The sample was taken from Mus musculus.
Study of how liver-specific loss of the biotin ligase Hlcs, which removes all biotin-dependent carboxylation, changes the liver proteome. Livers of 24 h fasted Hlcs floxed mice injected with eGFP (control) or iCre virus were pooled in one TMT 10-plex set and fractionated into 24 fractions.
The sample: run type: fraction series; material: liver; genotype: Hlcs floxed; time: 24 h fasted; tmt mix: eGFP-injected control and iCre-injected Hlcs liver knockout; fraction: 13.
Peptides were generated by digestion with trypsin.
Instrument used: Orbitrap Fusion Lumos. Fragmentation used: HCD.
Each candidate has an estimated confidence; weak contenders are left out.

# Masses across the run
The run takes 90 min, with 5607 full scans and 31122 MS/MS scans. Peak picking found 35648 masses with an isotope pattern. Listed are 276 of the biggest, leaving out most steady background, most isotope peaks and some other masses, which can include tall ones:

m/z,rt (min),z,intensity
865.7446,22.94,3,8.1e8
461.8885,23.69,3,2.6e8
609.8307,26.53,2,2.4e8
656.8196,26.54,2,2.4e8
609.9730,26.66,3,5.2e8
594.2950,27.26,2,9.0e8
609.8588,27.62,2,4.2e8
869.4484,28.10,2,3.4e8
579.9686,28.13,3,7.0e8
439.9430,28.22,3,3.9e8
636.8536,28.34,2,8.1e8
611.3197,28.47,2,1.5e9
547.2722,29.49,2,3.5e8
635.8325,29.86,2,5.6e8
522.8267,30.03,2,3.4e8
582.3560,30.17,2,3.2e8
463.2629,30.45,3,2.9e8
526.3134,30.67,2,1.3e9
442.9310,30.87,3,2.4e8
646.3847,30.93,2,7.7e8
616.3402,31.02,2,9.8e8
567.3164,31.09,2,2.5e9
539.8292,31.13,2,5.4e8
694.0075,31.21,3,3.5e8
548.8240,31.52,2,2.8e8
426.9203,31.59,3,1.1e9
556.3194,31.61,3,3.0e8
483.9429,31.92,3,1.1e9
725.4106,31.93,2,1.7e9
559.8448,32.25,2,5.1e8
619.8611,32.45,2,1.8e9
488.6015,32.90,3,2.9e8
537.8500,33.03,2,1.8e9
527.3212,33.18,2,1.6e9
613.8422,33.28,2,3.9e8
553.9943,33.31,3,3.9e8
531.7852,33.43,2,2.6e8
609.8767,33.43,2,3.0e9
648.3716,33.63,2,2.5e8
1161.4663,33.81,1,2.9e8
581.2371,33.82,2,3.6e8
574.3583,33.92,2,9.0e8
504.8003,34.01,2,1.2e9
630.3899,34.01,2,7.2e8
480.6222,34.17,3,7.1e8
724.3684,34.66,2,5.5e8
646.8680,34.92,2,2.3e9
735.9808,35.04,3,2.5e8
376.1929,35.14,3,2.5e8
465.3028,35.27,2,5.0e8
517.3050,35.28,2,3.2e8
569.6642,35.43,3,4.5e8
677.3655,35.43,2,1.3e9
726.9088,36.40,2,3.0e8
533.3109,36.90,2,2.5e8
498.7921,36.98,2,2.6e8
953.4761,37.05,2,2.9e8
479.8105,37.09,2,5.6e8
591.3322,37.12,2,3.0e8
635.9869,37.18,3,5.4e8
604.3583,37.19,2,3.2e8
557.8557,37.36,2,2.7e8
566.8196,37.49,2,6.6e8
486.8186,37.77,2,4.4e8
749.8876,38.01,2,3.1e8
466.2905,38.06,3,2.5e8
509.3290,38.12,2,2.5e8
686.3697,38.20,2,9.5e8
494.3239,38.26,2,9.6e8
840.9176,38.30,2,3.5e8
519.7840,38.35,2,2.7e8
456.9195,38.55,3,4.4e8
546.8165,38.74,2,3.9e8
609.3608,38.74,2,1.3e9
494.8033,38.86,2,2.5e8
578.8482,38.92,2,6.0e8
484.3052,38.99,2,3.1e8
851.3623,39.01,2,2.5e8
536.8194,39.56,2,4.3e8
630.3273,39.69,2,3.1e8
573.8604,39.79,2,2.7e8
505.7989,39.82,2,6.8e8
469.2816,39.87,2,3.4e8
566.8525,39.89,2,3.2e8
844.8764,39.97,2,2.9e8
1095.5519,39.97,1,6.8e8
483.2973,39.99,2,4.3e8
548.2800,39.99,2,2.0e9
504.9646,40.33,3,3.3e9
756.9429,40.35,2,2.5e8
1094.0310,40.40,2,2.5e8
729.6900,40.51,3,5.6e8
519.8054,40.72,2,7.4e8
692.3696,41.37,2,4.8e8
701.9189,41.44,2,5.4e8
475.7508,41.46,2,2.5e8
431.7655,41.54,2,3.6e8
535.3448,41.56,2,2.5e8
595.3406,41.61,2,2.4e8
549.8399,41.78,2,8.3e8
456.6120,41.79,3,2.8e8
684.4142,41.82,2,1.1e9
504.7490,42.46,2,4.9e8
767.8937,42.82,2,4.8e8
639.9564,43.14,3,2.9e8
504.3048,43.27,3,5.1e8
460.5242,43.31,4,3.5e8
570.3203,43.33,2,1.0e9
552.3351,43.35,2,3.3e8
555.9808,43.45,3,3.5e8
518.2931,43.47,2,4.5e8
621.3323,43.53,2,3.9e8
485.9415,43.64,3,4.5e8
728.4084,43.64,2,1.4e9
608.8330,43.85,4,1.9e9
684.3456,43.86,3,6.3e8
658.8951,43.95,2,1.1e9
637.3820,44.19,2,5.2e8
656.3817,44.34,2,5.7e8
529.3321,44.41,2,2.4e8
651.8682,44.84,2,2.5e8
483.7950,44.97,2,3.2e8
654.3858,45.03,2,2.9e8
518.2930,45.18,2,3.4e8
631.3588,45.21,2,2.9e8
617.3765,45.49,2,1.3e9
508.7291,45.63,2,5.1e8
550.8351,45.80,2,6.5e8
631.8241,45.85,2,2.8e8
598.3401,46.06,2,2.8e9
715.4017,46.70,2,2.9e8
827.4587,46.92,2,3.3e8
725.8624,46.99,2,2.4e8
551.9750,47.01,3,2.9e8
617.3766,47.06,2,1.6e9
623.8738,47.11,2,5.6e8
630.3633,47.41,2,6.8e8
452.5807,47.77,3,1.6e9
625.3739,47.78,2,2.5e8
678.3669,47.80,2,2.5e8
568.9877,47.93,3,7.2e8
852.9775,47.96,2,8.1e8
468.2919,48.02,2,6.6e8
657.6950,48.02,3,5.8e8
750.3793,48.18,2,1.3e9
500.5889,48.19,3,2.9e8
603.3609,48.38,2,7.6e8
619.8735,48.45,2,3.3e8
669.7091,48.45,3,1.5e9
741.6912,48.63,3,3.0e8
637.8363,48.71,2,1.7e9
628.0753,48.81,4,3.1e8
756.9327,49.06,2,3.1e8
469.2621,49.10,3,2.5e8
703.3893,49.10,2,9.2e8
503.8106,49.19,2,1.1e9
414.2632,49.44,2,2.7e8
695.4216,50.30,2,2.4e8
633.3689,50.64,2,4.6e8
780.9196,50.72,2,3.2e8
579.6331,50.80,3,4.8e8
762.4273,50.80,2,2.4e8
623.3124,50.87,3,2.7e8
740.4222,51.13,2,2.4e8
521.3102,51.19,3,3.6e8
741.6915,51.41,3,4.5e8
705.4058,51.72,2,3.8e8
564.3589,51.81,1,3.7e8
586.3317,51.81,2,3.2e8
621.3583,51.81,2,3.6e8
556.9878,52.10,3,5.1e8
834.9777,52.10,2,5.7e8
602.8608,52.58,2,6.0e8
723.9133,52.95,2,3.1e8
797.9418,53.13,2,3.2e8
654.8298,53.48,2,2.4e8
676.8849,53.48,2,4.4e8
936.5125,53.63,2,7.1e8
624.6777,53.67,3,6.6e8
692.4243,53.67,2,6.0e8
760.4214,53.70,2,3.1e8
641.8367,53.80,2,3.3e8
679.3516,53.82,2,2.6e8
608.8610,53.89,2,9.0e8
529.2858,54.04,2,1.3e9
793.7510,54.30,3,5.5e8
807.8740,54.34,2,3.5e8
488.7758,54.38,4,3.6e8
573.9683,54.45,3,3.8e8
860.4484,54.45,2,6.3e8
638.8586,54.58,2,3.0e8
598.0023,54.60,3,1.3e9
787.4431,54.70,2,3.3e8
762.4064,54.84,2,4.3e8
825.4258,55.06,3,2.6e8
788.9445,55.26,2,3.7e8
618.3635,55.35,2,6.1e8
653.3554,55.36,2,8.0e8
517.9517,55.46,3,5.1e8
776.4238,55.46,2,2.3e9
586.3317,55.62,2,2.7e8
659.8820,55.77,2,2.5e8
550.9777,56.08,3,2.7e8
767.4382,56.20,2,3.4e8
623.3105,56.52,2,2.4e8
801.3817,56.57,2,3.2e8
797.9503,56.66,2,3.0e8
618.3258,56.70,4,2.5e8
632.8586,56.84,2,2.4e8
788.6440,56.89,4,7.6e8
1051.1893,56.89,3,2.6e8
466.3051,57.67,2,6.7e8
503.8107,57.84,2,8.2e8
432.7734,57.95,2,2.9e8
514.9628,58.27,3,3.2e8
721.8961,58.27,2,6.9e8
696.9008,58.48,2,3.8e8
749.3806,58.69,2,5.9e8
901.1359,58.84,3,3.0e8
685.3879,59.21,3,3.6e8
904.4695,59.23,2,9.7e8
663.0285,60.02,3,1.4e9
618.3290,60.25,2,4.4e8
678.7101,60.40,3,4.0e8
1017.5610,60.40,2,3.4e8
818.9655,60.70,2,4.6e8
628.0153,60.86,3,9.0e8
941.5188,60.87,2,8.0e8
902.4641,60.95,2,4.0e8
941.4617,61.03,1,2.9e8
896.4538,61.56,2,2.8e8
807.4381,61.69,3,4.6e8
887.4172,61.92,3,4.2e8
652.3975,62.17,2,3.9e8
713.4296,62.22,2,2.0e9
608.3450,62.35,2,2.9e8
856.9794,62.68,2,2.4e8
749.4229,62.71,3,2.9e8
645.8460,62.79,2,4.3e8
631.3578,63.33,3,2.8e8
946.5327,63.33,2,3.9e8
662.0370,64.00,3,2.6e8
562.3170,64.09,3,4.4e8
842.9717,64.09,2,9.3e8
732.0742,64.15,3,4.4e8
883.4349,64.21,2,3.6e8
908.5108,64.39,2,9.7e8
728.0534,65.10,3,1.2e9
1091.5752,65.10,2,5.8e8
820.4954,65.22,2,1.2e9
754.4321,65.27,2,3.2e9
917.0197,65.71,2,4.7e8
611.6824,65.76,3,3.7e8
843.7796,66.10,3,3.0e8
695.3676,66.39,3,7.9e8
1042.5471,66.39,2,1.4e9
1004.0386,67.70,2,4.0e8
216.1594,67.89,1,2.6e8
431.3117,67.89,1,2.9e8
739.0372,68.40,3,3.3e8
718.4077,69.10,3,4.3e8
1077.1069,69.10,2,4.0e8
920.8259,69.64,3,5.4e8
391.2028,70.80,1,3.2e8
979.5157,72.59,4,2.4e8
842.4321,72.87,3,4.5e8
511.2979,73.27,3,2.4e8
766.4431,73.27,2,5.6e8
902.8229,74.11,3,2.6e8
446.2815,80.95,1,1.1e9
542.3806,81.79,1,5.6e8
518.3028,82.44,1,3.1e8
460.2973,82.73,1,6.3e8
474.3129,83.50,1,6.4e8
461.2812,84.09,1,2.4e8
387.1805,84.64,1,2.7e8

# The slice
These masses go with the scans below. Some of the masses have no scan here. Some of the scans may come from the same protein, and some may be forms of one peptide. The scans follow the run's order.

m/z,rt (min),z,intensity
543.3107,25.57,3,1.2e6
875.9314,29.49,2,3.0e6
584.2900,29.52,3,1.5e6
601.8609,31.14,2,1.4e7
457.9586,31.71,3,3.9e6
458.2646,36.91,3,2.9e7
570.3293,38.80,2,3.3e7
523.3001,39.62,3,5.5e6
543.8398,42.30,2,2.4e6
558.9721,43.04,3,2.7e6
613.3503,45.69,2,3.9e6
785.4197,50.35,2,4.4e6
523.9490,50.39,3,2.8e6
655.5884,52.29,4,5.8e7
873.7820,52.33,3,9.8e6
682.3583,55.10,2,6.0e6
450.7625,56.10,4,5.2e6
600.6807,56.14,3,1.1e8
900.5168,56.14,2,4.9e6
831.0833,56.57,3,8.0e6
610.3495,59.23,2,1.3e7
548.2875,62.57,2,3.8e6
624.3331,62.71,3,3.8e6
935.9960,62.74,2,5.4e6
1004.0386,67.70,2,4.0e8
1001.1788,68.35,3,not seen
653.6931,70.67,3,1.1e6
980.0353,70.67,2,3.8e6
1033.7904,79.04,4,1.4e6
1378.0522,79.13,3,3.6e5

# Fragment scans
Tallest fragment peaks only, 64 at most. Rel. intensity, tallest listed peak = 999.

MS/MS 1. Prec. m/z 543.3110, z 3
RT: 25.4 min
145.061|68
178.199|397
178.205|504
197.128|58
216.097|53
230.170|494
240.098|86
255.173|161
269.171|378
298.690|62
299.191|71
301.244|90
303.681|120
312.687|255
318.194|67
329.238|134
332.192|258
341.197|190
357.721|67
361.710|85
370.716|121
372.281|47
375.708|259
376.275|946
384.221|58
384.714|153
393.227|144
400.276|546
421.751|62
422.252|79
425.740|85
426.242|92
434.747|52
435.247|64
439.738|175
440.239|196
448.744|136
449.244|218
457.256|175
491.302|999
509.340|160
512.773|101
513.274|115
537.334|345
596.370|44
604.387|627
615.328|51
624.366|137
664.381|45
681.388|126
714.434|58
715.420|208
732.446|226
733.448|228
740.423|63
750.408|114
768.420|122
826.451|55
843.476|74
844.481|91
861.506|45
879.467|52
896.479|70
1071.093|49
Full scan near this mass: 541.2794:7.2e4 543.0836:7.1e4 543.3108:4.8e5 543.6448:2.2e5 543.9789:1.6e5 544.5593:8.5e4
Candidate peptides:
* (+229.16)-VAHSGSQQIDK(+229.16) (prob. 0.99)
From: SCY1-like protein 2 (Scyl2, Q8CFE4)
Peak annotations: 376.275 -> y1 | 491.302 -> y2 | 604.387 -> y3 | 732.446 -> y4 | 329.238 -> b1 | 400.276 -> b2 | 537.334 -> b3 | 269.171 -> b3++ | 624.366 -> b4 | 312.687 -> b4++ | 681.388 -> b5 | 341.197 -> b5++ | 768.420 -> b6 | 384.714 -> b6++ | 896.479 -> b7 | 448.744 -> b7++ | 512.773 -> b8++ | 714.434 -> y4-H2O | 715.420 -> y4-NH3 | 357.721 -> y4-H2O++ | 843.476 -> y5-NH3 | 421.751 -> y5-H2O++ | 303.681 -> b4-H2O++ | 332.192 -> b5-H2O++ | 750.408 -> b6-H2O | 375.708 -> b6-H2O++ | 439.738 -> b7-H2O++ | 301.244 -> a1 | 372.281 -> a2 | 509.340 -> a3 | 596.370 -> a4 | 740.423 -> a6 | 145.061 -> SG internal | 216.097 -> SQ internal | 230.170 -> whole tag | 440.239 -> b7-H2O++ isotope | 513.274 -> b8++ isotope

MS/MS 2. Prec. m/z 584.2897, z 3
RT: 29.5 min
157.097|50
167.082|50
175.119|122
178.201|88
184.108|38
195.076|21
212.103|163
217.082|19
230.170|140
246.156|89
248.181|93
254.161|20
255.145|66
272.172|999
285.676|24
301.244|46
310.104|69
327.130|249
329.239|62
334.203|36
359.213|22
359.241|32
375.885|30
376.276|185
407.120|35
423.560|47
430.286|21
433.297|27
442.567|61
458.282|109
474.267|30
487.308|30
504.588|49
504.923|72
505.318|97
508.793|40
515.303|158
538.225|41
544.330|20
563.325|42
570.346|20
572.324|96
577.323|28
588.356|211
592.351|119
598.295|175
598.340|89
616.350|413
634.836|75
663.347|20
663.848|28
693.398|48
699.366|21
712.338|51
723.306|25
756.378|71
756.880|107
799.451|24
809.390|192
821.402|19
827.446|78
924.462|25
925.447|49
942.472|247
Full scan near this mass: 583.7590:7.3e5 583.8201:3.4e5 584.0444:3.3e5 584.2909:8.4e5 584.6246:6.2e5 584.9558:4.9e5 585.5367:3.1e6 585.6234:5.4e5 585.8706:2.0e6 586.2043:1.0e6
Candidate peptides:
* (+229.16)-VEGTPNDPNPNDPR (prob. 0.99)
From: Mannose-1-phosphate guanylyltransferase regulatory subunit alpha (Gmppa, Q922H4)
Peak annotations: 175.119 -> y1 | 272.172 -> y2 | 598.295 -> y5 | 712.338 -> y6 | 809.390 -> y7 | 329.239 -> b1 | 458.282 -> b2 | 515.303 -> b3 | 616.350 -> b4 | 827.446 -> b6 | 942.472 -> b7 | 254.161 -> y2-H2O | 255.145 -> y2-NH3 | 598.340 -> b4-H2O | 924.462 -> b7-H2O | 925.447 -> b7-NH3 | 301.244 -> a1 | 430.286 -> a2 | 487.308 -> a3 | 588.356 -> a4 | 799.451 -> a6 | 184.108 -> PN-CO internal | 212.103 -> PN internal | 327.130 -> PND internal | 538.225 -> PNDPN internal | 230.170 -> whole tag

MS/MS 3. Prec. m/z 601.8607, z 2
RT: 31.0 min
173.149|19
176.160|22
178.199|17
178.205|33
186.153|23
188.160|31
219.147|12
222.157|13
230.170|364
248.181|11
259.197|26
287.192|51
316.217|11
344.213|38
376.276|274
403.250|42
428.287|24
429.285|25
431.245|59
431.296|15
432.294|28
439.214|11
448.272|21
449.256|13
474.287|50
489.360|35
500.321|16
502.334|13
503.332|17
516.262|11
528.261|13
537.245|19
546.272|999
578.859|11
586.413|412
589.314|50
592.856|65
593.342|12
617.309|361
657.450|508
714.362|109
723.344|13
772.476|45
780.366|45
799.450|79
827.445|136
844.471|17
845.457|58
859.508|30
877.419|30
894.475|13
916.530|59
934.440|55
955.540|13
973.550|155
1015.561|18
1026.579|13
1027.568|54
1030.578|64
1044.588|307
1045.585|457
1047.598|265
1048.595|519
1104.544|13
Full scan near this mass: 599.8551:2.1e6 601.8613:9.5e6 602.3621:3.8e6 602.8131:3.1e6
Candidate peptides:
* (+229.16)-GGSDAPLK(+229.16) (prob. 0.99)
From: Probable gluconokinase (Idnk, Q8R0J8)
Peak annotations: 376.276 -> y1 | 489.360 -> y2 | 586.413 -> y3 | 657.450 -> y4 | 772.476 -> y5 | 859.508 -> y6 | 916.530 -> y7 | 287.192 -> b1 | 344.213 -> b2 | 431.245 -> b3 | 546.272 -> b4 | 617.309 -> b5 | 714.362 -> b6 | 827.445 -> b7 | 528.261 -> b4-H2O | 259.197 -> a1 | 316.217 -> a2 | 403.250 -> a3 | 589.314 -> a5 | 799.450 -> a7 | 592.856 -> prec-H2O++ | 593.342 -> prec-NH3++ | 230.170 -> whole tag

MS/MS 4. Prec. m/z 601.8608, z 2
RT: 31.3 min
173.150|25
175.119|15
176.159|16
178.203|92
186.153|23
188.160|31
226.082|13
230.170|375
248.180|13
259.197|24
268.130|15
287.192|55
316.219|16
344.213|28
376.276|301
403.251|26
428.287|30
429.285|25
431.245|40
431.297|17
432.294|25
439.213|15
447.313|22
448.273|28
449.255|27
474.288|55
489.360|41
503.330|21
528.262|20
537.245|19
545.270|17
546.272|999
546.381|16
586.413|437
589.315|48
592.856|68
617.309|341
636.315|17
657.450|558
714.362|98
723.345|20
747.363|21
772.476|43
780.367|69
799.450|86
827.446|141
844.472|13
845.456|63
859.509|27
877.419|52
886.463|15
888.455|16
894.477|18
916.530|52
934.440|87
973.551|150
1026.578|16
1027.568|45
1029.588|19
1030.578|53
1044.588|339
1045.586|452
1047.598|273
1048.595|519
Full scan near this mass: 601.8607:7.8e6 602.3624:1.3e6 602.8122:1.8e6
Same precursor as scan 3 and at about the same time. The peaks in common include that scan's b7, y1, y2, y3, y4, y5, y6 and y7.
Candidate peptides:
* (+229.16)-GGSDAPLK(+229.16) (prob. 0.99)
From: Probable gluconokinase (Idnk, Q8R0J8)
Peak annotations: 376.276 -> y1 | 489.360 -> y2 | 586.413 -> y3 | 657.450 -> y4 | 772.476 -> y5 | 859.509 -> y6 | 916.530 -> y7 | 287.192 -> b1 | 344.213 -> b2 | 431.245 -> b3 | 546.272 -> b4 | 617.309 -> b5 | 714.362 -> b6 | 827.446 -> b7 | 528.262 -> b4-H2O | 259.197 -> a1 | 316.219 -> a2 | 403.251 -> a3 | 589.315 -> a5 | 799.450 -> a7 | 592.856 -> prec-H2O++ | 230.170 -> whole tag

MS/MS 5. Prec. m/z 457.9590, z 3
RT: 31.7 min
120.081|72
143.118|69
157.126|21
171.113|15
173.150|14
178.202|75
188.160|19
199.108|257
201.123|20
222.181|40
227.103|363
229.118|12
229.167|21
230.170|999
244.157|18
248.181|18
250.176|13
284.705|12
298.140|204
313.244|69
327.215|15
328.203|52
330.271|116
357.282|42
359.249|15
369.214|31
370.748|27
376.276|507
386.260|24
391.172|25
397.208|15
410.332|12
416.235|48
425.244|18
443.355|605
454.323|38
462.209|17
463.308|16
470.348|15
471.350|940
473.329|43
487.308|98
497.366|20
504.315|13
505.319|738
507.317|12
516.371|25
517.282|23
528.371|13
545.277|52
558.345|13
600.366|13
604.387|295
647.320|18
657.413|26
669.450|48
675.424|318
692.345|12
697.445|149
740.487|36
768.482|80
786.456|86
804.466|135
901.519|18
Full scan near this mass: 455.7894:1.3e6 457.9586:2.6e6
Candidate peptides:
* K(+229.16)IPEAVEK(+229.16) (prob. 0.50)
* (+229.16)-KIPEAVEK(+229.16) (prob. 0.45)
From: Ubiquitin carboxyl-terminal hydrolase 10 (Usp10, P52479)
Peak annotations (top candidate): 376.276 -> y1 | 505.319 -> y2 | 604.387 -> y3 | 675.424 -> y4 | 804.466 -> y5 | 901.519 -> y6 | 471.350 -> b2 | 284.705 -> b3++ | 697.445 -> b4 | 768.482 -> b5 | 359.249 -> y1-NH3 | 487.308 -> y2-H2O | 244.157 -> y2-H2O++ | 657.413 -> y4-H2O | 786.456 -> y5-H2O | 454.323 -> b2-NH3 | 330.271 -> a1 | 443.355 -> a2 | 669.450 -> a4 | 740.487 -> a5 | 143.118 -> AV-CO internal | 171.113 -> AV internal | 199.108 -> PE-CO internal | 201.123 -> VE-CO internal | 227.103 -> PE internal | 229.118 -> VE internal | 298.140 -> PEA internal | 397.208 -> PEAV internal | 230.170 -> whole tag

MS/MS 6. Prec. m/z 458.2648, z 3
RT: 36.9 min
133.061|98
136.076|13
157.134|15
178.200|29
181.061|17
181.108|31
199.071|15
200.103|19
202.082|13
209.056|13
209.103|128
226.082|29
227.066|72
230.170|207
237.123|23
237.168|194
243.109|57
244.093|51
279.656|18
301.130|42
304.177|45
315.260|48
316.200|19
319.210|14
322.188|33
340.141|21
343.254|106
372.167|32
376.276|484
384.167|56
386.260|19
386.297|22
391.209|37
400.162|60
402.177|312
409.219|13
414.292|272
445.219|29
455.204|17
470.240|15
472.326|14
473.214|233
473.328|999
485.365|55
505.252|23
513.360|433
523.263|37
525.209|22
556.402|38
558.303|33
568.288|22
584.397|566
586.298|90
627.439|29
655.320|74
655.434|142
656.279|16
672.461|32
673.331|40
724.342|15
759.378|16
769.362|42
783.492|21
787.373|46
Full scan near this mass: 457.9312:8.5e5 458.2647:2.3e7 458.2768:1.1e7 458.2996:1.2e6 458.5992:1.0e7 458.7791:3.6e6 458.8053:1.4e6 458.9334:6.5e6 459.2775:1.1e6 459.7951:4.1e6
Candidate peptides:
* TYHALSNLPK(+229.16) (prob. 0.99)
From: 26S proteasome non-ATPase regulatory subunit 11 (Psmd11, Q8BG32)
Peak annotations: 376.276 -> y1 | 473.328 -> y2 | 237.168 -> y2++ | 402.177 -> b3 | 473.214 -> b4 | 586.298 -> b5 | 673.331 -> b6 | 787.373 -> b7 | 384.167 -> b3-H2O | 455.204 -> b4-H2O | 568.288 -> b5-H2O | 655.320 -> b6-H2O | 769.362 -> b7-H2O | 237.123 -> a2 | 445.219 -> a4 | 558.303 -> a5 | 759.378 -> a7 | 181.108 -> HA-CO internal | 202.082 -> SN internal | 209.103 -> HA internal | 301.130 -> YH internal | 322.188 -> HAL internal | 372.167 -> YHA internal | 409.219 -> HALS internal | 136.076 -> immonium Y | 230.170 -> whole tag

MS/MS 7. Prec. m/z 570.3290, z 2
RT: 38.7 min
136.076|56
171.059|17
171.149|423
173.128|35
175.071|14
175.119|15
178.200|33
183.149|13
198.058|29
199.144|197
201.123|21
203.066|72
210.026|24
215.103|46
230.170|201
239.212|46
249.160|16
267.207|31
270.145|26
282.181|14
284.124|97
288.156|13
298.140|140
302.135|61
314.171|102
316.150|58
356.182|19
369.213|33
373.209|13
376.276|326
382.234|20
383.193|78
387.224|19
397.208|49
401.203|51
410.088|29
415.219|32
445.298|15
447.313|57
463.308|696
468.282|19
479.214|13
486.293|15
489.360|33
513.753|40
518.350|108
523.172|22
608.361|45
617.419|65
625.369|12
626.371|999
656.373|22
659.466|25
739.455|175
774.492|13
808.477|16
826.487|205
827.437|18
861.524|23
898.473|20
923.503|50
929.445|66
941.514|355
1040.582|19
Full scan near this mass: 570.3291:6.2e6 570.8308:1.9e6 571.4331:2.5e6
Candidate peptides:
* VVDSLYSK(+229.16) (prob. 0.99)
From: 26S proteasome non-ATPase regulatory subunit 11 (Psmd11, Q8BG32)
Peak annotations: 376.276 -> y1 | 463.308 -> y2 | 626.371 -> y3 | 739.455 -> y4 | 826.487 -> y5 | 941.514 -> y6 | 1040.582 -> y7 | 199.144 -> b2 | 314.171 -> b3 | 401.203 -> b4 | 445.298 -> y2-H2O | 608.361 -> y3-H2O | 808.477 -> y5-H2O | 923.503 -> y6-H2O | 383.193 -> b4-H2O | 171.149 -> a2 | 373.209 -> a4 | 173.128 -> SL-CO internal | 175.071 -> DS-CO internal | 201.123 -> SL internal | 203.066 -> DS internal | 215.103 -> VD internal | 284.124 -> VDS-H2O internal | 298.140 -> DSL-H2O internal | 302.135 -> VDS internal | 316.150 -> DSL internal | 415.219 -> VDSL internal | 479.214 -> DSLY internal | 136.076 -> immonium Y | 230.170 -> whole tag

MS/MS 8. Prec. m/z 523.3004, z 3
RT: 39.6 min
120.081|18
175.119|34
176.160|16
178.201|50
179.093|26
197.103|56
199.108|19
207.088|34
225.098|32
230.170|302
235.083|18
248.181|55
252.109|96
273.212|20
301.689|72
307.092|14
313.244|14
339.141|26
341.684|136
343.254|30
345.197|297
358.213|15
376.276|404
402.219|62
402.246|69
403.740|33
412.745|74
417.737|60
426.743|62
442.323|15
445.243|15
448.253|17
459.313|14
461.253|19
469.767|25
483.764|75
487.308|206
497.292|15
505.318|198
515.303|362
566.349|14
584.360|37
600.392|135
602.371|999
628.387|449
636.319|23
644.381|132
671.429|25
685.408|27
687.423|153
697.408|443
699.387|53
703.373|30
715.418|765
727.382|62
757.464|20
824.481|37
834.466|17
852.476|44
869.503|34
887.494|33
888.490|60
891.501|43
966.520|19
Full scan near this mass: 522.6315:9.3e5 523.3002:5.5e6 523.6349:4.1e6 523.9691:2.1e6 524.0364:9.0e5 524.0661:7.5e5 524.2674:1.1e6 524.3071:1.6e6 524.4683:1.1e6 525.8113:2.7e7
Candidate peptides:
* (+229.16)-N(+0.98)GLLSHNPEK(+229.16) (prob. 0.99)
From: 55 kDa erythrocyte membrane protein (Mpp1, P70290)
Peak annotations: 376.276 -> y1 | 505.318 -> y2 | 602.371 -> y3 | 301.689 -> y3++ | 345.197 -> b1 | 402.219 -> b2 | 515.303 -> b3 | 628.387 -> b4 | 715.418 -> b5 | 852.476 -> b6 | 426.743 -> b6++ | 966.520 -> b7 | 483.764 -> b7++ | 584.360 -> y3-H2O | 699.387 -> y4-NH3 | 497.292 -> b3-H2O | 697.408 -> b5-H2O | 834.466 -> b6-H2O | 417.737 -> b6-H2O++ | 487.308 -> a3 | 600.392 -> a4 | 687.423 -> a5 | 824.481 -> a6 | 197.103 -> SH-CO internal | 207.088 -> SH-H2O internal | 225.098 -> SH internal | 252.109 -> HN internal | 339.141 -> SHN internal | 230.170 -> whole tag

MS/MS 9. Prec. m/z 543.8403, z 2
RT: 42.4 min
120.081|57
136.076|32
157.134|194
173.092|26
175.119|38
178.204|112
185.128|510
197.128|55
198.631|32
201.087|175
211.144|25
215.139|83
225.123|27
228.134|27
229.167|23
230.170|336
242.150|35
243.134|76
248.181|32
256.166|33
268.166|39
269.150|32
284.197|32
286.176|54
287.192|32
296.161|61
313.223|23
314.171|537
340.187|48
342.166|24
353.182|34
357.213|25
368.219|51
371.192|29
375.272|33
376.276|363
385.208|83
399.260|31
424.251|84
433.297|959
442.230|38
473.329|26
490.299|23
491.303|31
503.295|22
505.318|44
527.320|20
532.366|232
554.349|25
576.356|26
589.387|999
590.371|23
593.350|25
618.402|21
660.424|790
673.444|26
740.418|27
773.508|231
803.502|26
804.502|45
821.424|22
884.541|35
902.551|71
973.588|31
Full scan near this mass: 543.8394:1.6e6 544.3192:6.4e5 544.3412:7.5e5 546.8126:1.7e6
Candidate peptides:
* IAELAGVGK(+229.16) (prob. 0.99)
From: FAD-dependent oxidoreductase domain-containing protein 1 (Foxred1, Q3TQB2)
Peak annotations: 376.276 -> y1 | 433.297 -> y2 | 532.366 -> y3 | 589.387 -> y4 | 660.424 -> y5 | 773.508 -> y6 | 902.551 -> y7 | 973.588 -> y8 | 185.128 -> b2 | 314.171 -> b3 | 884.541 -> y7-H2O | 296.161 -> b3-H2O | 157.134 -> a2 | 286.176 -> a3 | 173.092 -> AE-CO internal | 201.087 -> AE internal | 215.139 -> EL-CO internal | 225.123 -> EL-H2O internal | 228.134 -> AGV internal | 242.150 -> LAG internal | 243.134 -> EL internal | 371.192 -> ELAG internal | 385.208 -> AELA internal | 230.170 -> whole tag

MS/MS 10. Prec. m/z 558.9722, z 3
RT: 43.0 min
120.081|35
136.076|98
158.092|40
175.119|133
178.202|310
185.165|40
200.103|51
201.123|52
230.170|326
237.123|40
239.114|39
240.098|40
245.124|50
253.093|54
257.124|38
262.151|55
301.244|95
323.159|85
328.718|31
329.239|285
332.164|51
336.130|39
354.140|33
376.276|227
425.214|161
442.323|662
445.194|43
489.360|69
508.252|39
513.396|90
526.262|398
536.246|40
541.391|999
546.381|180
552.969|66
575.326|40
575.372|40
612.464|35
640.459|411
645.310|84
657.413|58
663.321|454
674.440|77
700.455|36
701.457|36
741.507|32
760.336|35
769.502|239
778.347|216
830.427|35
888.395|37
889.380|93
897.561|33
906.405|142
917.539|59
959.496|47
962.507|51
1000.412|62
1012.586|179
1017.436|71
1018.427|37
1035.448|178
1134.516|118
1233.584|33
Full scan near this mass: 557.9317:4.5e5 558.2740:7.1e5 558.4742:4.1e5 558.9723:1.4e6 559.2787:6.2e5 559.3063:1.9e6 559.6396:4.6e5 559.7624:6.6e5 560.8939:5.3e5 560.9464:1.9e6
Candidate peptides:
* (+229.16)-VLVVEQDHTYSR (prob. 0.99)
From: FAD-dependent oxidoreductase domain-containing protein 1 (Foxred1, Q3TQB2)
Peak annotations: 175.119 -> y1 | 262.151 -> y2 | 425.214 -> y3 | 526.262 -> y4 | 663.321 -> y5 | 332.164 -> y5++ | 778.347 -> y6 | 906.405 -> y7 | 1035.448 -> y8 | 1134.516 -> y9 | 1233.584 -> y10 | 329.239 -> b1 | 442.323 -> b2 | 541.391 -> b3 | 640.459 -> b4 | 769.502 -> b5 | 897.561 -> b6 | 1012.586 -> b7 | 575.326 -> b8++ | 158.092 -> y1-NH3 | 245.124 -> y2-NH3 | 508.252 -> y4-H2O | 645.310 -> y5-H2O | 323.159 -> y5-H2O++ | 760.336 -> y6-H2O | 888.395 -> y7-H2O | 889.380 -> y7-NH3 | 445.194 -> y7-NH3++ | 1017.436 -> y8-H2O | 1018.427 -> y8-NH3 | 301.244 -> a1 | 513.396 -> a3 | 612.464 -> a4 | 741.507 -> a5 | 552.969 -> prec-H2O+++ | 239.114 -> HT internal | 253.093 -> DH internal | 336.130 -> DHT-H2O internal | 354.140 -> DHT internal | 136.076 -> immonium Y | 230.170 -> whole tag

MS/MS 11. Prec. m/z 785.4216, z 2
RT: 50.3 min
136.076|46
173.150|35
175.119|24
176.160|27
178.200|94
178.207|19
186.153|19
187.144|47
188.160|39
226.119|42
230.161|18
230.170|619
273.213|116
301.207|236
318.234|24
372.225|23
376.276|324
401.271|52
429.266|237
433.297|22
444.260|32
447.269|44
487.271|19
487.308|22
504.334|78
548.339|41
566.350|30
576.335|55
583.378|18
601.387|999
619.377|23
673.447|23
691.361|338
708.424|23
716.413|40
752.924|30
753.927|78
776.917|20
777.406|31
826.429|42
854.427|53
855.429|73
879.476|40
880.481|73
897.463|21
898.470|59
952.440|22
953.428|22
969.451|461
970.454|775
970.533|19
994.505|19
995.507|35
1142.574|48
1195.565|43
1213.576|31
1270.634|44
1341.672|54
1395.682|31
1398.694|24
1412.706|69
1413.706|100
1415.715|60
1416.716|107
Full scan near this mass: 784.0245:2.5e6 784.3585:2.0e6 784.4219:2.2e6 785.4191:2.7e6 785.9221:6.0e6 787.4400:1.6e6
Candidate peptides:
* (+229.16)-AQFDYDPQK(+229.16) (prob. 0.99)
From: 55 kDa erythrocyte membrane protein (Mpp1, P70290)
Peak annotations: 376.276 -> y1 | 504.334 -> y2 | 601.387 -> y3 | 716.413 -> y4 | 879.476 -> y5 | 994.505 -> y6 | 301.207 -> b1 | 429.266 -> b2 | 576.335 -> b3 | 691.361 -> b4 | 854.427 -> b5 | 969.451 -> b6 | 487.308 -> y2-NH3 | 583.378 -> y3-H2O | 273.213 -> a1 | 401.271 -> a2 | 548.339 -> a3 | 826.429 -> a5 | 226.119 -> PQ internal | 136.076 -> immonium Y | 230.170 -> whole tag

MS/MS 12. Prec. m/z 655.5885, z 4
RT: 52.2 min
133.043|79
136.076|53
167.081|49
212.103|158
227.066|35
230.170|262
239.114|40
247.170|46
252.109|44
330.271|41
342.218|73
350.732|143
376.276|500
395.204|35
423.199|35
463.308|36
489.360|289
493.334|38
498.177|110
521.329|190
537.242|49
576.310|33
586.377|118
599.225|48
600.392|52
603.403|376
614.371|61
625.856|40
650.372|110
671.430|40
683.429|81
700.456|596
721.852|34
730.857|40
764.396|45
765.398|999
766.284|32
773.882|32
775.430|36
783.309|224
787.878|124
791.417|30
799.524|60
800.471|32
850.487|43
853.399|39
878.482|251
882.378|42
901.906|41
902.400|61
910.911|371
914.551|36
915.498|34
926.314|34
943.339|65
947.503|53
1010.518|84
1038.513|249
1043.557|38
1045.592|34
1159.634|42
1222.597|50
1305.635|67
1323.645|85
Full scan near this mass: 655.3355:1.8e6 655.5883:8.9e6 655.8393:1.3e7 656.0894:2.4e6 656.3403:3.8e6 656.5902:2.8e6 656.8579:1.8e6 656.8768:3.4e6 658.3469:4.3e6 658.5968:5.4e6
Candidate peptides:
* K(+229.16)YEDIC(+57.02)PSTHNMDVPNIK(+229.16) (prob. 0.50)
* (+229.16)-KYEDIC(+57.02)PSTHNMDVPNIK(+229.16) (prob. 0.45)
From: Eukaryotic translation initiation factor 5A-1 (Eif5a, P63242) (or a close relative)
Peak annotations (top candidate): 376.276 -> y1 | 489.360 -> y2 | 603.403 -> y3 | 700.456 -> y4 | 350.732 -> y4++ | 799.524 -> y5 | 914.551 -> y6 | 1045.592 -> y7 | 1159.634 -> y8 | 791.417 -> y12++ | 521.329 -> b2 | 650.372 -> b3 | 765.398 -> b4 | 878.482 -> b5 | 1038.513 -> b6 | 1222.597 -> b8 | 1323.645 -> b9 | 730.857 -> b10++ | 787.878 -> b11++ | 853.399 -> b12++ | 910.911 -> b13++ | 586.377 -> y3-NH3 | 683.429 -> y4-NH3 | 342.218 -> y4-NH3++ | 1305.635 -> b9-H2O | 721.852 -> b10-H2O++ | 901.906 -> b13-H2O++ | 902.400 -> b13-NH3++ | 330.271 -> a1 | 493.334 -> a2 | 850.487 -> a5 | 1010.518 -> a6 | 212.103 -> PN internal | 239.114 -> TH internal | 252.109 -> HN internal | 423.199 -> PSTH internal | 498.177 -> HNMD internal | 537.242 -> PSTHN internal | 133.043 -> immonium C(cam) | 136.076 -> immonium Y | 230.170 -> whole tag

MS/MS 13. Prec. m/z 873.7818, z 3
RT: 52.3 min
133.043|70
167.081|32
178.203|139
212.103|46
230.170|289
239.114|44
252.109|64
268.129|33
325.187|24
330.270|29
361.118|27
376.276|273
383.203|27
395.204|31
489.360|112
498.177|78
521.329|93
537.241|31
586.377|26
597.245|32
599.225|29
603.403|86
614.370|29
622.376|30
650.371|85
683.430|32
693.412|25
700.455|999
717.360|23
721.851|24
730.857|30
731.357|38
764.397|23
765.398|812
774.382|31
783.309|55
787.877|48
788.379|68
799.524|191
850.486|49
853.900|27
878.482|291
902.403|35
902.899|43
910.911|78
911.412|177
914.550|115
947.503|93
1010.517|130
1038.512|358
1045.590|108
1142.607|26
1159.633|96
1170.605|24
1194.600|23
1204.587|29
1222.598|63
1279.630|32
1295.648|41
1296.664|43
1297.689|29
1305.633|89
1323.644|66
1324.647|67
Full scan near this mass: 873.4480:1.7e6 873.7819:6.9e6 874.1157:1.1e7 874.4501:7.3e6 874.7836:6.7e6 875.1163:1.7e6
Candidate peptides:
* K(+229.16)YEDIC(+57.02)PSTHNMDVPNIK(+229.16) (prob. 0.50)
* (+229.16)-KYEDIC(+57.02)PSTHNMDVPNIK(+229.16) (prob. 0.45)
From: Eukaryotic translation initiation factor 5A-1 (Eif5a, P63242) (or a close relative)
Peak annotations (top candidate): 376.276 -> y1 | 489.360 -> y2 | 603.403 -> y3 | 700.455 -> y4 | 799.524 -> y5 | 914.550 -> y6 | 1045.590 -> y7 | 1159.633 -> y8 | 521.329 -> b2 | 650.371 -> b3 | 765.398 -> b4 | 383.203 -> b4++ | 878.482 -> b5 | 1038.512 -> b6 | 1222.598 -> b8 | 1323.644 -> b9 | 730.857 -> b10++ | 787.877 -> b11++ | 910.911 -> b13++ | 586.377 -> y3-NH3 | 683.430 -> y4-NH3 | 1142.607 -> y8-NH3 | 1204.587 -> b8-H2O | 1305.633 -> b9-H2O | 721.851 -> b10-H2O++ | 902.403 -> b13-NH3++ | 330.270 -> a1 | 622.376 -> a3 | 850.486 -> a5 | 1010.517 -> a6 | 1194.600 -> a8 | 1295.648 -> a9 | 212.103 -> PN internal | 239.114 -> TH internal | 252.109 -> HN internal | 325.187 -> PNI internal | 361.118 -> NMD internal | 498.177 -> HNMD internal | 537.241 -> PSTHN internal | 133.043 -> immonium C(cam) | 230.170 -> whole tag | 731.357 -> b10++ isotope | 788.379 -> b11++ isotope | 902.899 -> b13-NH3++ isotope | 1324.647 -> b9 isotope

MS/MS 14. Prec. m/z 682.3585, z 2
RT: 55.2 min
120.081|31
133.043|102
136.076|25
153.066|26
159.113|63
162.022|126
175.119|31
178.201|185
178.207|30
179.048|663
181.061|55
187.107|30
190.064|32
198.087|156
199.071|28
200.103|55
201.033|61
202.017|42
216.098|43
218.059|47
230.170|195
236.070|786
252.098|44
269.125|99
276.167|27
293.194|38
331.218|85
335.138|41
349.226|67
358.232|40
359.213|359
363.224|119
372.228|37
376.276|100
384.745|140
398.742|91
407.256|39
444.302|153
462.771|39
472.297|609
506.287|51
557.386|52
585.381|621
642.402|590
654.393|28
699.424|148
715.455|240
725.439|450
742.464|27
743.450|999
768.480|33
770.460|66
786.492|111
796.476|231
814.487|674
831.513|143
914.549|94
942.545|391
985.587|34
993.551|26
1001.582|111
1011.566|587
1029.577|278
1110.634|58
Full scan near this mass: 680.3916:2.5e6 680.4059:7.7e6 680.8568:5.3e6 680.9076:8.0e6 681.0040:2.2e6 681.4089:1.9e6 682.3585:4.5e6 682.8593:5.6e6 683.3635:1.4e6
Candidate peptides:
* (+229.16)-EILGTAQSVGC(+57.02) (prob. 0.99)
From: Large ribosomal subunit protein uL11 (Rpl12, P35979)
Peak annotations: 179.048 -> y1 | 236.070 -> y2 | 335.138 -> y3 | 359.213 -> b1 | 472.297 -> b2 | 585.381 -> b3 | 642.402 -> b4 | 743.450 -> b5 | 814.487 -> b6 | 942.545 -> b7 | 1029.577 -> b8 | 218.059 -> y2-H2O | 725.439 -> b5-H2O | 796.476 -> b6-H2O | 1011.566 -> b8-H2O | 1110.634 -> b9-H2O | 331.218 -> a1 | 444.302 -> a2 | 557.386 -> a3 | 715.455 -> a5 | 786.492 -> a6 | 914.549 -> a7 | 1001.582 -> a8 | 159.113 -> SV-CO internal | 187.107 -> SV internal | 198.087 -> QS-H2O internal | 200.103 -> AQ internal | 216.098 -> QS internal | 133.043 -> immonium C(cam) | 230.170 -> whole tag

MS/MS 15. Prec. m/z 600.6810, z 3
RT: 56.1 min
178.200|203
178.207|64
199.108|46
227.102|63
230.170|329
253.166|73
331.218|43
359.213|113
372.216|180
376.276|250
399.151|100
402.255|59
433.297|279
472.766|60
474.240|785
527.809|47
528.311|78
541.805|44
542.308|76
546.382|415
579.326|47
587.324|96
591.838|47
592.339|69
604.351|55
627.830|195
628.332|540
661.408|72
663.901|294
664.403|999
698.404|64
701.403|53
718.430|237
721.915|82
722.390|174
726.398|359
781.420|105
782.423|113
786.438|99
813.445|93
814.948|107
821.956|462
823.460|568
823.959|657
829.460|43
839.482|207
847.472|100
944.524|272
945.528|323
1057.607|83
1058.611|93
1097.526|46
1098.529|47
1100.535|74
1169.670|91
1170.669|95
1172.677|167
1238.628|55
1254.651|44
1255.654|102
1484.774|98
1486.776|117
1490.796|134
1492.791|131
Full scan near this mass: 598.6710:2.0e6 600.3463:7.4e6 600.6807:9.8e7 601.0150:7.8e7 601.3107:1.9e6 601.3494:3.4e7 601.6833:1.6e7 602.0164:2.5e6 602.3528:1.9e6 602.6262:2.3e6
Candidate peptides:
* (+229.16)-EDLRLPEGDLGK(+229.16) (prob. 0.99)
From: Eukaryotic translation initiation factor 5A-1 (Eif5a, P63242)
Peak annotations: 376.276 -> y1 | 433.297 -> y2 | 546.382 -> y3 | 661.408 -> y4 | 718.430 -> y5 | 847.472 -> y6 | 944.524 -> y7 | 472.766 -> y7++ | 1057.607 -> y8 | 663.901 -> y10++ | 359.213 -> b1 | 474.240 -> b2 | 587.324 -> b3 | 372.216 -> b4++ | 541.805 -> b7++ | 1254.651 -> b9 | 627.830 -> b9++ | 701.403 -> y5-NH3 | 829.460 -> y6-H2O | 726.398 -> b4-NH3 | 839.482 -> b5-NH3 | 331.218 -> a1 | 399.151 -> PEGD internal | 230.170 -> whole tag | 945.528 -> y7 isotope | 1058.611 -> y8 isotope

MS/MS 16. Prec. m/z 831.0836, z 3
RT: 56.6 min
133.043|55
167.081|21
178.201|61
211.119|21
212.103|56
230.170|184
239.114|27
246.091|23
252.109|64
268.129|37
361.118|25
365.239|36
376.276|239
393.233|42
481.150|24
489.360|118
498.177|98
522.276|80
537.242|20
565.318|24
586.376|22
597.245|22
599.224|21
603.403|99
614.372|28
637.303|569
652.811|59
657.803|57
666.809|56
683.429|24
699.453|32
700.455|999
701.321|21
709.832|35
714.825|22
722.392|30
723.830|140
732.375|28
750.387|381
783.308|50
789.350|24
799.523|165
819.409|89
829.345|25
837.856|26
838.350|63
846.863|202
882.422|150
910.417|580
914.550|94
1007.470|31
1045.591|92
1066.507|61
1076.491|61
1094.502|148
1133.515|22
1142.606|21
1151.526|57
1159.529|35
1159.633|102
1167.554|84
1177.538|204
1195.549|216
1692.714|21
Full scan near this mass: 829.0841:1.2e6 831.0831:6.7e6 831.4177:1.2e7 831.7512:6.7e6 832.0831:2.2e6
Candidate peptides:
* (+229.16)-YEDIC(+57.02)PSTHNMDVPNIK(+229.16) (prob. 0.99)
From: Eukaryotic translation initiation factor 5A-1 (Eif5a, P63242) (or a close relative)
Peak annotations: 376.276 -> y1 | 489.360 -> y2 | 603.403 -> y3 | 700.455 -> y4 | 799.523 -> y5 | 914.550 -> y6 | 1045.591 -> y7 | 1159.633 -> y8 | 393.233 -> b1 | 522.276 -> b2 | 637.303 -> b3 | 750.387 -> b4 | 910.417 -> b5 | 1007.470 -> b6 | 1094.502 -> b7 | 1195.549 -> b8 | 666.809 -> b9++ | 723.830 -> b10++ | 789.350 -> b11++ | 1692.714 -> b12 | 846.863 -> b12++ | 586.376 -> y3-NH3 | 683.429 -> y4-NH3 | 1142.606 -> y8-NH3 | 732.375 -> b4-H2O | 1076.491 -> b7-H2O | 1177.538 -> b8-H2O | 657.803 -> b9-H2O++ | 714.825 -> b10-H2O++ | 837.856 -> b12-H2O++ | 838.350 -> b12-NH3++ | 365.239 -> a1 | 722.392 -> a4 | 882.422 -> a5 | 1066.507 -> a7 | 1167.554 -> a8 | 211.119 -> TH-CO internal | 212.103 -> PN internal | 239.114 -> TH internal | 246.091 -> NM internal | 252.109 -> HN internal | 361.118 -> NMD internal | 498.177 -> HNMD internal | 537.242 -> PSTHN internal | 133.043 -> immonium C(cam) | 230.170 -> whole tag

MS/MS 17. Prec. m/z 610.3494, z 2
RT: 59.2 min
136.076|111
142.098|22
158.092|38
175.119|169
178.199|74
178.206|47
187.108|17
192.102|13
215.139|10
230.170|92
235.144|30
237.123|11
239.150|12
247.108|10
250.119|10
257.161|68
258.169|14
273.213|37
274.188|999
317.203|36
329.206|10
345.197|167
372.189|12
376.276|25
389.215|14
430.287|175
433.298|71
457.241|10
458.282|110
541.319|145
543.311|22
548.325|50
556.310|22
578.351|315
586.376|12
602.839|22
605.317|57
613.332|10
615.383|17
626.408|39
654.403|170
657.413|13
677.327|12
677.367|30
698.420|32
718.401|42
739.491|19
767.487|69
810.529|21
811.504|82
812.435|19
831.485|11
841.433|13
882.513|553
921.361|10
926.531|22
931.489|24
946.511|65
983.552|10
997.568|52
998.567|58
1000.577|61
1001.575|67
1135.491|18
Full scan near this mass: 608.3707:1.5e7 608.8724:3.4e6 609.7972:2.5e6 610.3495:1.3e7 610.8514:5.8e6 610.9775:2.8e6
Candidate peptides:
* (+229.16)-DIM(+15.99)LIDVR (prob. 0.99)
From: Thiosulfate sulfurtransferase/rhodanese-like domain-containing protein 3 (Tstd3, Q9D0B5)
Peak annotations: 175.119 -> y1 | 274.188 -> y2 | 389.215 -> y3 | 615.383 -> y5 | 345.197 -> b1 | 458.282 -> b2 | 605.317 -> b3 | 718.401 -> b4 | 831.485 -> b5 | 946.511 -> b6 | 158.092 -> y1-NH3 | 257.161 -> y2-NH3 | 372.189 -> y3-NH3 | 698.420 -> y6-CH4SO | 811.504 -> y7-CH4SO | 541.319 -> b3-CH4SO | 654.403 -> b4-CH4SO | 767.487 -> b5-CH4SO | 882.513 -> b6-CH4SO | 317.203 -> a1 | 430.287 -> a2 | 578.351 -> prec-CH4SO++ | 230.170 -> whole tag

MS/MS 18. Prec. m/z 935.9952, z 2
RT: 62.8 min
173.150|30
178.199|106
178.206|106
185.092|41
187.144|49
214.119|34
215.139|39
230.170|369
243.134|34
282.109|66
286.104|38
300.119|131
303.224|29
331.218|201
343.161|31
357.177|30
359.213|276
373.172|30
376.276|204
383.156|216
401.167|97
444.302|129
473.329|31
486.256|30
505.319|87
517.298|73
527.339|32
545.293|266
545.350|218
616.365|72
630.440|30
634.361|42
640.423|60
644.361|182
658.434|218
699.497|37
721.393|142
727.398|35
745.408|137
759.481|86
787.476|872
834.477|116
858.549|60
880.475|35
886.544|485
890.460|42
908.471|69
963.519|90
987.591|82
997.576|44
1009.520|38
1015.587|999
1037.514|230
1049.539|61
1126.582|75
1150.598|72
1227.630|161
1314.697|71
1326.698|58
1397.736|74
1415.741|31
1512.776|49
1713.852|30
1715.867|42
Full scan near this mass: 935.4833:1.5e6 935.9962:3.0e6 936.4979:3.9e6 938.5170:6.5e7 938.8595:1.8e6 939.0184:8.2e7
Candidate peptides:
* (+229.16)-EWVTYEISEEK(+229.16) (prob. 0.99)
From: Thiosulfate sulfurtransferase/rhodanese-like domain-containing protein 3 (Tstd3, Q9D0B5)
Peak annotations: 376.276 -> y1 | 505.319 -> y2 | 634.361 -> y3 | 721.393 -> y4 | 834.477 -> y5 | 963.519 -> y6 | 1126.582 -> y7 | 1227.630 -> y8 | 1326.698 -> y9 | 1512.776 -> y10 | 359.213 -> b1 | 545.293 -> b2 | 644.361 -> b3 | 745.408 -> b4 | 908.471 -> b5 | 1037.514 -> b6 | 1150.598 -> b7 | 727.398 -> b4-H2O | 890.460 -> b5-H2O | 331.218 -> a1 | 517.298 -> a2 | 616.365 -> a3 | 880.475 -> a5 | 1009.520 -> a6 | 230.170 -> whole tag

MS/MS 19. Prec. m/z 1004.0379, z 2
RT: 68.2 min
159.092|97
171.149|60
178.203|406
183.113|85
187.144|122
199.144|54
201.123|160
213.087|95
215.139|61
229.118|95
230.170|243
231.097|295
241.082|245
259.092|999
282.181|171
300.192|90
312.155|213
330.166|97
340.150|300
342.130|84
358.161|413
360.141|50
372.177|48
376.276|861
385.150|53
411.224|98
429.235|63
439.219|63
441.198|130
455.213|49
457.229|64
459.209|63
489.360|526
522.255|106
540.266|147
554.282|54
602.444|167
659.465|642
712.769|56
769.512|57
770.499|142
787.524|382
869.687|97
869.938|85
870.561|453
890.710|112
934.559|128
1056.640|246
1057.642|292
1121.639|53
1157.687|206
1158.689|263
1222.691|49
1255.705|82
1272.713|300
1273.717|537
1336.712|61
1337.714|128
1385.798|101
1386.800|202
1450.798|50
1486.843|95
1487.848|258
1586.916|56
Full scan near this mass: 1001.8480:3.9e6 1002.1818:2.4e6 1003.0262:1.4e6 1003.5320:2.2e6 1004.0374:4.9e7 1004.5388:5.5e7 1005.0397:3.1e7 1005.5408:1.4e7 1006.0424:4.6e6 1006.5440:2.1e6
Candidate peptides: no confident match

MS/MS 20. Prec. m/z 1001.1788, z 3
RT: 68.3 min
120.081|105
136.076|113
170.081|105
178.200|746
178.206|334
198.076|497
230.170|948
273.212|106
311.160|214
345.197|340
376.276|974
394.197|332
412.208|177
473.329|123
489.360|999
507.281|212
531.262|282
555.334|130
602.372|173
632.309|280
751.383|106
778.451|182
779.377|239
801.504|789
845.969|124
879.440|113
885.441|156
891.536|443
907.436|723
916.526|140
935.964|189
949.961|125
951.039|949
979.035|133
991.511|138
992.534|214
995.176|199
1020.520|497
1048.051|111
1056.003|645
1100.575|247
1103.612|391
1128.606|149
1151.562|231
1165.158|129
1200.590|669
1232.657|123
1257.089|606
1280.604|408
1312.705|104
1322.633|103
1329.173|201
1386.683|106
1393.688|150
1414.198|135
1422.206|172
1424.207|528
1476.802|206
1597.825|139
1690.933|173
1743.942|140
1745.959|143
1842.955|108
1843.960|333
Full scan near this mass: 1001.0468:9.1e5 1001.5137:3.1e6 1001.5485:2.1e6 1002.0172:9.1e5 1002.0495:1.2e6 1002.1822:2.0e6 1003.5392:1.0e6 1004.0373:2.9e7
Candidate peptides:
* (+229.16)-DGETFQLMELYGREPDLSSDIK(+229.16) (prob. 0.99)
From: Major urinary protein 20 (Mup20, Q5FW60)
Peak annotations: 376.276 -> y1 | 489.360 -> y2 | 778.451 -> y5 | 891.536 -> y6 | 1103.612 -> y8 | 1232.657 -> y9 | 991.511 -> y15++ | 1048.051 -> y16++ | 1329.173 -> y21++ | 345.197 -> b1 | 531.262 -> b3 | 632.309 -> b4 | 779.377 -> b5 | 907.436 -> b6 | 1020.520 -> b7 | 1151.562 -> b8 | 1280.604 -> b9 | 1393.688 -> b10 | 885.441 -> b13++ | 949.961 -> b14++ | 1056.003 -> b16++ | 1257.089 -> b20++ | 751.383 -> a5 | 879.440 -> a6 | 995.176 -> prec-H2O+++ | 120.081 -> immonium F | 136.076 -> immonium Y | 230.170 -> whole tag

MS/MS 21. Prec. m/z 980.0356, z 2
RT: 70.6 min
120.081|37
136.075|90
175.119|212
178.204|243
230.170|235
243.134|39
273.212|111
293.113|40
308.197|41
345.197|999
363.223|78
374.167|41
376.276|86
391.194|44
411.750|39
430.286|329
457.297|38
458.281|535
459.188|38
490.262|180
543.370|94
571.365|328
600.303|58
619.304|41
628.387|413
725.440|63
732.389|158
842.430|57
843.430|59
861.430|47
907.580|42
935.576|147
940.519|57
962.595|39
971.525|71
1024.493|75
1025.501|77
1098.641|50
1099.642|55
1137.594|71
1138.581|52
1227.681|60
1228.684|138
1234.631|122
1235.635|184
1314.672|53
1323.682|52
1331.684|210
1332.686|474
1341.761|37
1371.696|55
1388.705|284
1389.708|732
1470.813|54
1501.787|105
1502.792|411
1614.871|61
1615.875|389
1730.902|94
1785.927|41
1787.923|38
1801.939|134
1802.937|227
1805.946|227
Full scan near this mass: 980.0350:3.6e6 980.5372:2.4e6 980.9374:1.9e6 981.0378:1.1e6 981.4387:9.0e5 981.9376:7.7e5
Candidate peptides:
* (+229.16)-DILGPPLYELEVSER (prob. 0.99)
From: Lon protease homolog 2, peroxisomal (Lonp2, Q9DBN5)
Peak annotations: 175.119 -> y1 | 391.194 -> y3 | 490.262 -> y4 | 619.304 -> y5 | 732.389 -> y6 | 861.430 -> y7 | 1024.493 -> y8 | 1234.631 -> y10 | 1331.684 -> y11 | 1388.705 -> y12 | 1501.787 -> y13 | 1614.871 -> y14 | 345.197 -> b1 | 458.281 -> b2 | 571.365 -> b3 | 628.387 -> b4 | 725.440 -> b5 | 935.576 -> b7 | 1098.641 -> b8 | 1227.681 -> b9 | 374.167 -> y3-NH3 | 430.286 -> a2 | 543.370 -> a3 | 907.580 -> a7 | 971.525 -> prec-NH3++ | 243.134 -> EL internal | 293.113 -> YE internal | 308.197 -> PPL internal | 600.303 -> PPLYE internal | 136.075 -> immonium Y | 230.170 -> whole tag | 1025.501 -> y8 isotope | 1099.642 -> b8 isotope | 1235.635 -> y10 isotope

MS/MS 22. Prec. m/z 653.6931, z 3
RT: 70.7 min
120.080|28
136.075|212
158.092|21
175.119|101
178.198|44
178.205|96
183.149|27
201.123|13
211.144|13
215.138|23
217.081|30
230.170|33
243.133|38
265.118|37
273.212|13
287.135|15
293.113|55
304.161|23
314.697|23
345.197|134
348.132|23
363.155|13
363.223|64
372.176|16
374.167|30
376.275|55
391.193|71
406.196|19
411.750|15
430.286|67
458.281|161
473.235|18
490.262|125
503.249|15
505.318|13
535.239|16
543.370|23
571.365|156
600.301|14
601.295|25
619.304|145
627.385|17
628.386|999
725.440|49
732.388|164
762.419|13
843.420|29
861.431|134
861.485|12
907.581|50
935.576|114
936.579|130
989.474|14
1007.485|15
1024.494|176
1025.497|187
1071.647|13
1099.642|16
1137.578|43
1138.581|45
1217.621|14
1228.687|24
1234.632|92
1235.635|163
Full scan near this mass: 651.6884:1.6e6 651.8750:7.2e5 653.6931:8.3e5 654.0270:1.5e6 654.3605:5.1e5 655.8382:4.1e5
Same neutral mass as scan 21, at another charge and at about the same time. Recurring here: scan 21's y1, y3, y4, y5, y6, y7, y8 and y10.
Candidate peptides:
* (+229.16)-DILGPPLYELEVSER (prob. 0.99)
From: Lon protease homolog 2, peroxisomal (Lonp2, Q9DBN5)
Peak annotations: 175.119 -> y1 | 304.161 -> y2 | 391.193 -> y3 | 490.262 -> y4 | 619.304 -> y5 | 732.388 -> y6 | 861.431 -> y7 | 1024.494 -> y8 | 1137.578 -> y9 | 1234.632 -> y10 | 345.197 -> b1 | 458.281 -> b2 | 571.365 -> b3 | 628.386 -> b4 | 725.440 -> b5 | 935.576 -> b7 | 158.092 -> y1-NH3 | 287.135 -> y2-NH3 | 374.167 -> y3-NH3 | 473.235 -> y4-NH3 | 601.295 -> y5-H2O | 843.420 -> y7-H2O | 430.286 -> a2 | 543.370 -> a3 | 907.581 -> a7 | 183.149 -> PL-CO internal | 211.144 -> PL internal | 215.138 -> EL-CO internal | 217.081 -> SE internal | 243.133 -> EL internal | 265.118 -> YE-CO internal | 293.113 -> YE internal | 372.176 -> ELE internal | 406.196 -> LYE internal | 503.249 -> PLYE internal | 535.239 -> YELE internal | 600.301 -> PPLYE internal | 136.075 -> immonium Y | 230.170 -> whole tag | 936.579 -> b7 isotope | 1025.497 -> y8 isotope | 1138.581 -> y9 isotope

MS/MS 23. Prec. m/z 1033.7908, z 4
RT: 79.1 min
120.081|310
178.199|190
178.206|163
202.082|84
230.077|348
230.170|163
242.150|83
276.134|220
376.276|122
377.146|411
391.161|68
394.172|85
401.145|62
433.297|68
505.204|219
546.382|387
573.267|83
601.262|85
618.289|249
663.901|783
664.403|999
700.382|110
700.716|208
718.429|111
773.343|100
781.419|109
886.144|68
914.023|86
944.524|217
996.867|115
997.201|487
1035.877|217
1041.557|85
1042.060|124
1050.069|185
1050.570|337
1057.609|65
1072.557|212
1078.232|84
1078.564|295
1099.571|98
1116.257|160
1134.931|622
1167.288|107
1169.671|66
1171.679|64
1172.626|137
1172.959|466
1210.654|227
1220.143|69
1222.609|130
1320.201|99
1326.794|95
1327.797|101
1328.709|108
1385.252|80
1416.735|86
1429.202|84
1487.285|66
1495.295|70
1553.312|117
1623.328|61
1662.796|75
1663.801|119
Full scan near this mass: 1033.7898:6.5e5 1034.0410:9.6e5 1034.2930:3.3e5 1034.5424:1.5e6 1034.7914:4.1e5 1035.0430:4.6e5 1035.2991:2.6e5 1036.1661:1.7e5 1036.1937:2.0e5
Compared with scan 15, this peptide measures about 2332.11 Da heavier. The peaks in common include scan 15's y1, y2, y3, y5, y7, y8 and y10++.
Candidate peptides:
* NDFQLIGIQDGYLSLLQDSGEVREDLRLPEGDLGK(+229.16) (prob. 0.90)
From: Eukaryotic translation initiation factor 5A-1 (Eif5a, P63242)
Peak annotations: 376.276 -> y1 | 433.297 -> y2 | 546.382 -> y3 | 718.429 -> y5 | 944.524 -> y7 | 1057.609 -> y8 | 1326.794 -> y10 | 663.901 -> y10++ | 1050.069 -> y17++ | 700.382 -> y17+++ | 996.867 -> y25+++ | 230.077 -> b2 | 377.146 -> b3 | 505.204 -> b4 | 618.289 -> b5 | 1041.557 -> y17-NH3++ | 601.262 -> b5-NH3 | 202.082 -> a2 | 391.161 -> DFQ internal | 120.081 -> immonium F | 230.170 -> whole tag | 664.403 -> y10++ isotope | 700.716 -> y17+++ isotope | 1042.060 -> y17-NH3++ isotope | 1050.570 -> y17++ isotope | 1327.797 -> y10 isotope

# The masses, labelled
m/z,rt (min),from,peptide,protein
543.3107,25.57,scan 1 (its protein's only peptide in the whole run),(+229.16)-VAHSGSQQIDK(+229.16),Scyl2 (rests on one peptide)
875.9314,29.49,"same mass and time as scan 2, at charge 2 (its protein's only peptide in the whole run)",(+229.16)-VEGTPNDPNPNDPR,Gmppa (rests on one peptide)
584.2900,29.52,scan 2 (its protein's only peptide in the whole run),(+229.16)-VEGTPNDPNPNDPR,Gmppa (rests on one peptide)
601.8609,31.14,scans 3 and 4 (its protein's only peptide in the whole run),(+229.16)-GGSDAPLK(+229.16),Idnk (rests on one peptide)
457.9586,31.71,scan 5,K(+229.16)IPEAVEK(+229.16) (site uncertain),Usp10
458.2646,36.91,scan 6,TYHALSNLPK(+229.16),Psmd11
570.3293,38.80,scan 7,VVDSLYSK(+229.16),Psmd11
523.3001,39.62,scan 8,(+229.16)-N(+0.98)GLLSHNPEK(+229.16),Mpp1
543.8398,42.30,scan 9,IAELAGVGK(+229.16),Foxred1
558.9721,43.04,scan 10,(+229.16)-VLVVEQDHTYSR,Foxred1
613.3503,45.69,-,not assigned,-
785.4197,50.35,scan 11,(+229.16)-AQFDYDPQK(+229.16),Mpp1
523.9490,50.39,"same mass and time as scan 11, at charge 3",(+229.16)-AQFDYDPQK(+229.16),Mpp1
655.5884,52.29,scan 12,K(+229.16)YEDIC(+57.02)PSTHNMDVPNIK(+229.16) (site uncertain),Eif5a (or a close relative)
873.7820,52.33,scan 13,K(+229.16)YEDIC(+57.02)PSTHNMDVPNIK(+229.16) (site uncertain),Eif5a (or a close relative)
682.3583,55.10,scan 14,(+229.16)-EILGTAQSVGC(+57.02),Rpl12
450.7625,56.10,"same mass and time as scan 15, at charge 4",(+229.16)-EDLRLPEGDLGK(+229.16),Eif5a
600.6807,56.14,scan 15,(+229.16)-EDLRLPEGDLGK(+229.16),Eif5a
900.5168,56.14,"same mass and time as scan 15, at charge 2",(+229.16)-EDLRLPEGDLGK(+229.16),Eif5a
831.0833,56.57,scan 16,(+229.16)-YEDIC(+57.02)PSTHNMDVPNIK(+229.16),Eif5a (or a close relative)
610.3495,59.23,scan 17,(+229.16)-DIM(+15.99)LIDVR,Tstd3
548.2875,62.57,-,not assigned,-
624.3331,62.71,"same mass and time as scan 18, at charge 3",(+229.16)-EWVTYEISEEK(+229.16),Tstd3
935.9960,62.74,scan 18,(+229.16)-EWVTYEISEEK(+229.16),Tstd3
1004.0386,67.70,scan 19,not assigned,-
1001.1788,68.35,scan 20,(+229.16)-DGETFQLMELYGREPDLSSDIK(+229.16),Mup20
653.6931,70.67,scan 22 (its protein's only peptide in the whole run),(+229.16)-DILGPPLYELEVSER,Lonp2 (rests on one peptide)
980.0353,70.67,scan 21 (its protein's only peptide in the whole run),(+229.16)-DILGPPLYELEVSER,Lonp2 (rests on one peptide)
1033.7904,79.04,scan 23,NDFQLIGIQDGYLSLLQDSGEVREDLRLPEGDLGK(+229.16),Eif5a
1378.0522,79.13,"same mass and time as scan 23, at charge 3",NDFQLIGIQDGYLSLLQDSGEVREDLRLPEGDLGK(+229.16),Eif5a

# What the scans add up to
- Scans 6 and 7: 2 peptides of 26S proteasome non-ATPase regulatory subunit 11 (Psmd11, Q8BG32). These scans cover residues 176-185 and 410-417 of its 422 residues.
- Scans 8 and 11: 2 peptides of 55 kDa erythrocyte membrane protein (Mpp1, P70290). These scans cover residues 165-173 and 300-309 of its 466 residues.
- Scans 9 and 10: 2 peptides of FAD-dependent oxidoreductase domain-containing protein 1 (Foxred1, Q3TQB2). These scans cover residues 94-105 and 299-307 of its 487 residues.
- Scans 12, 13, 15, 16 and 23: 4 peptides of Eukaryotic translation initiation factor 5A-1 (Eif5a, P63242). These scans cover residues 68-85 and 87-121 of its 154 residues. 2 of the peptides could also come from a close relative.
- Scans 17 and 18: 2 peptides of Thiosulfate sulfurtransferase/rhodanese-like domain-containing protein 3 (Tstd3, Q9D0B5). These scans cover residues 55-62 and 144-154 of its 157 residues.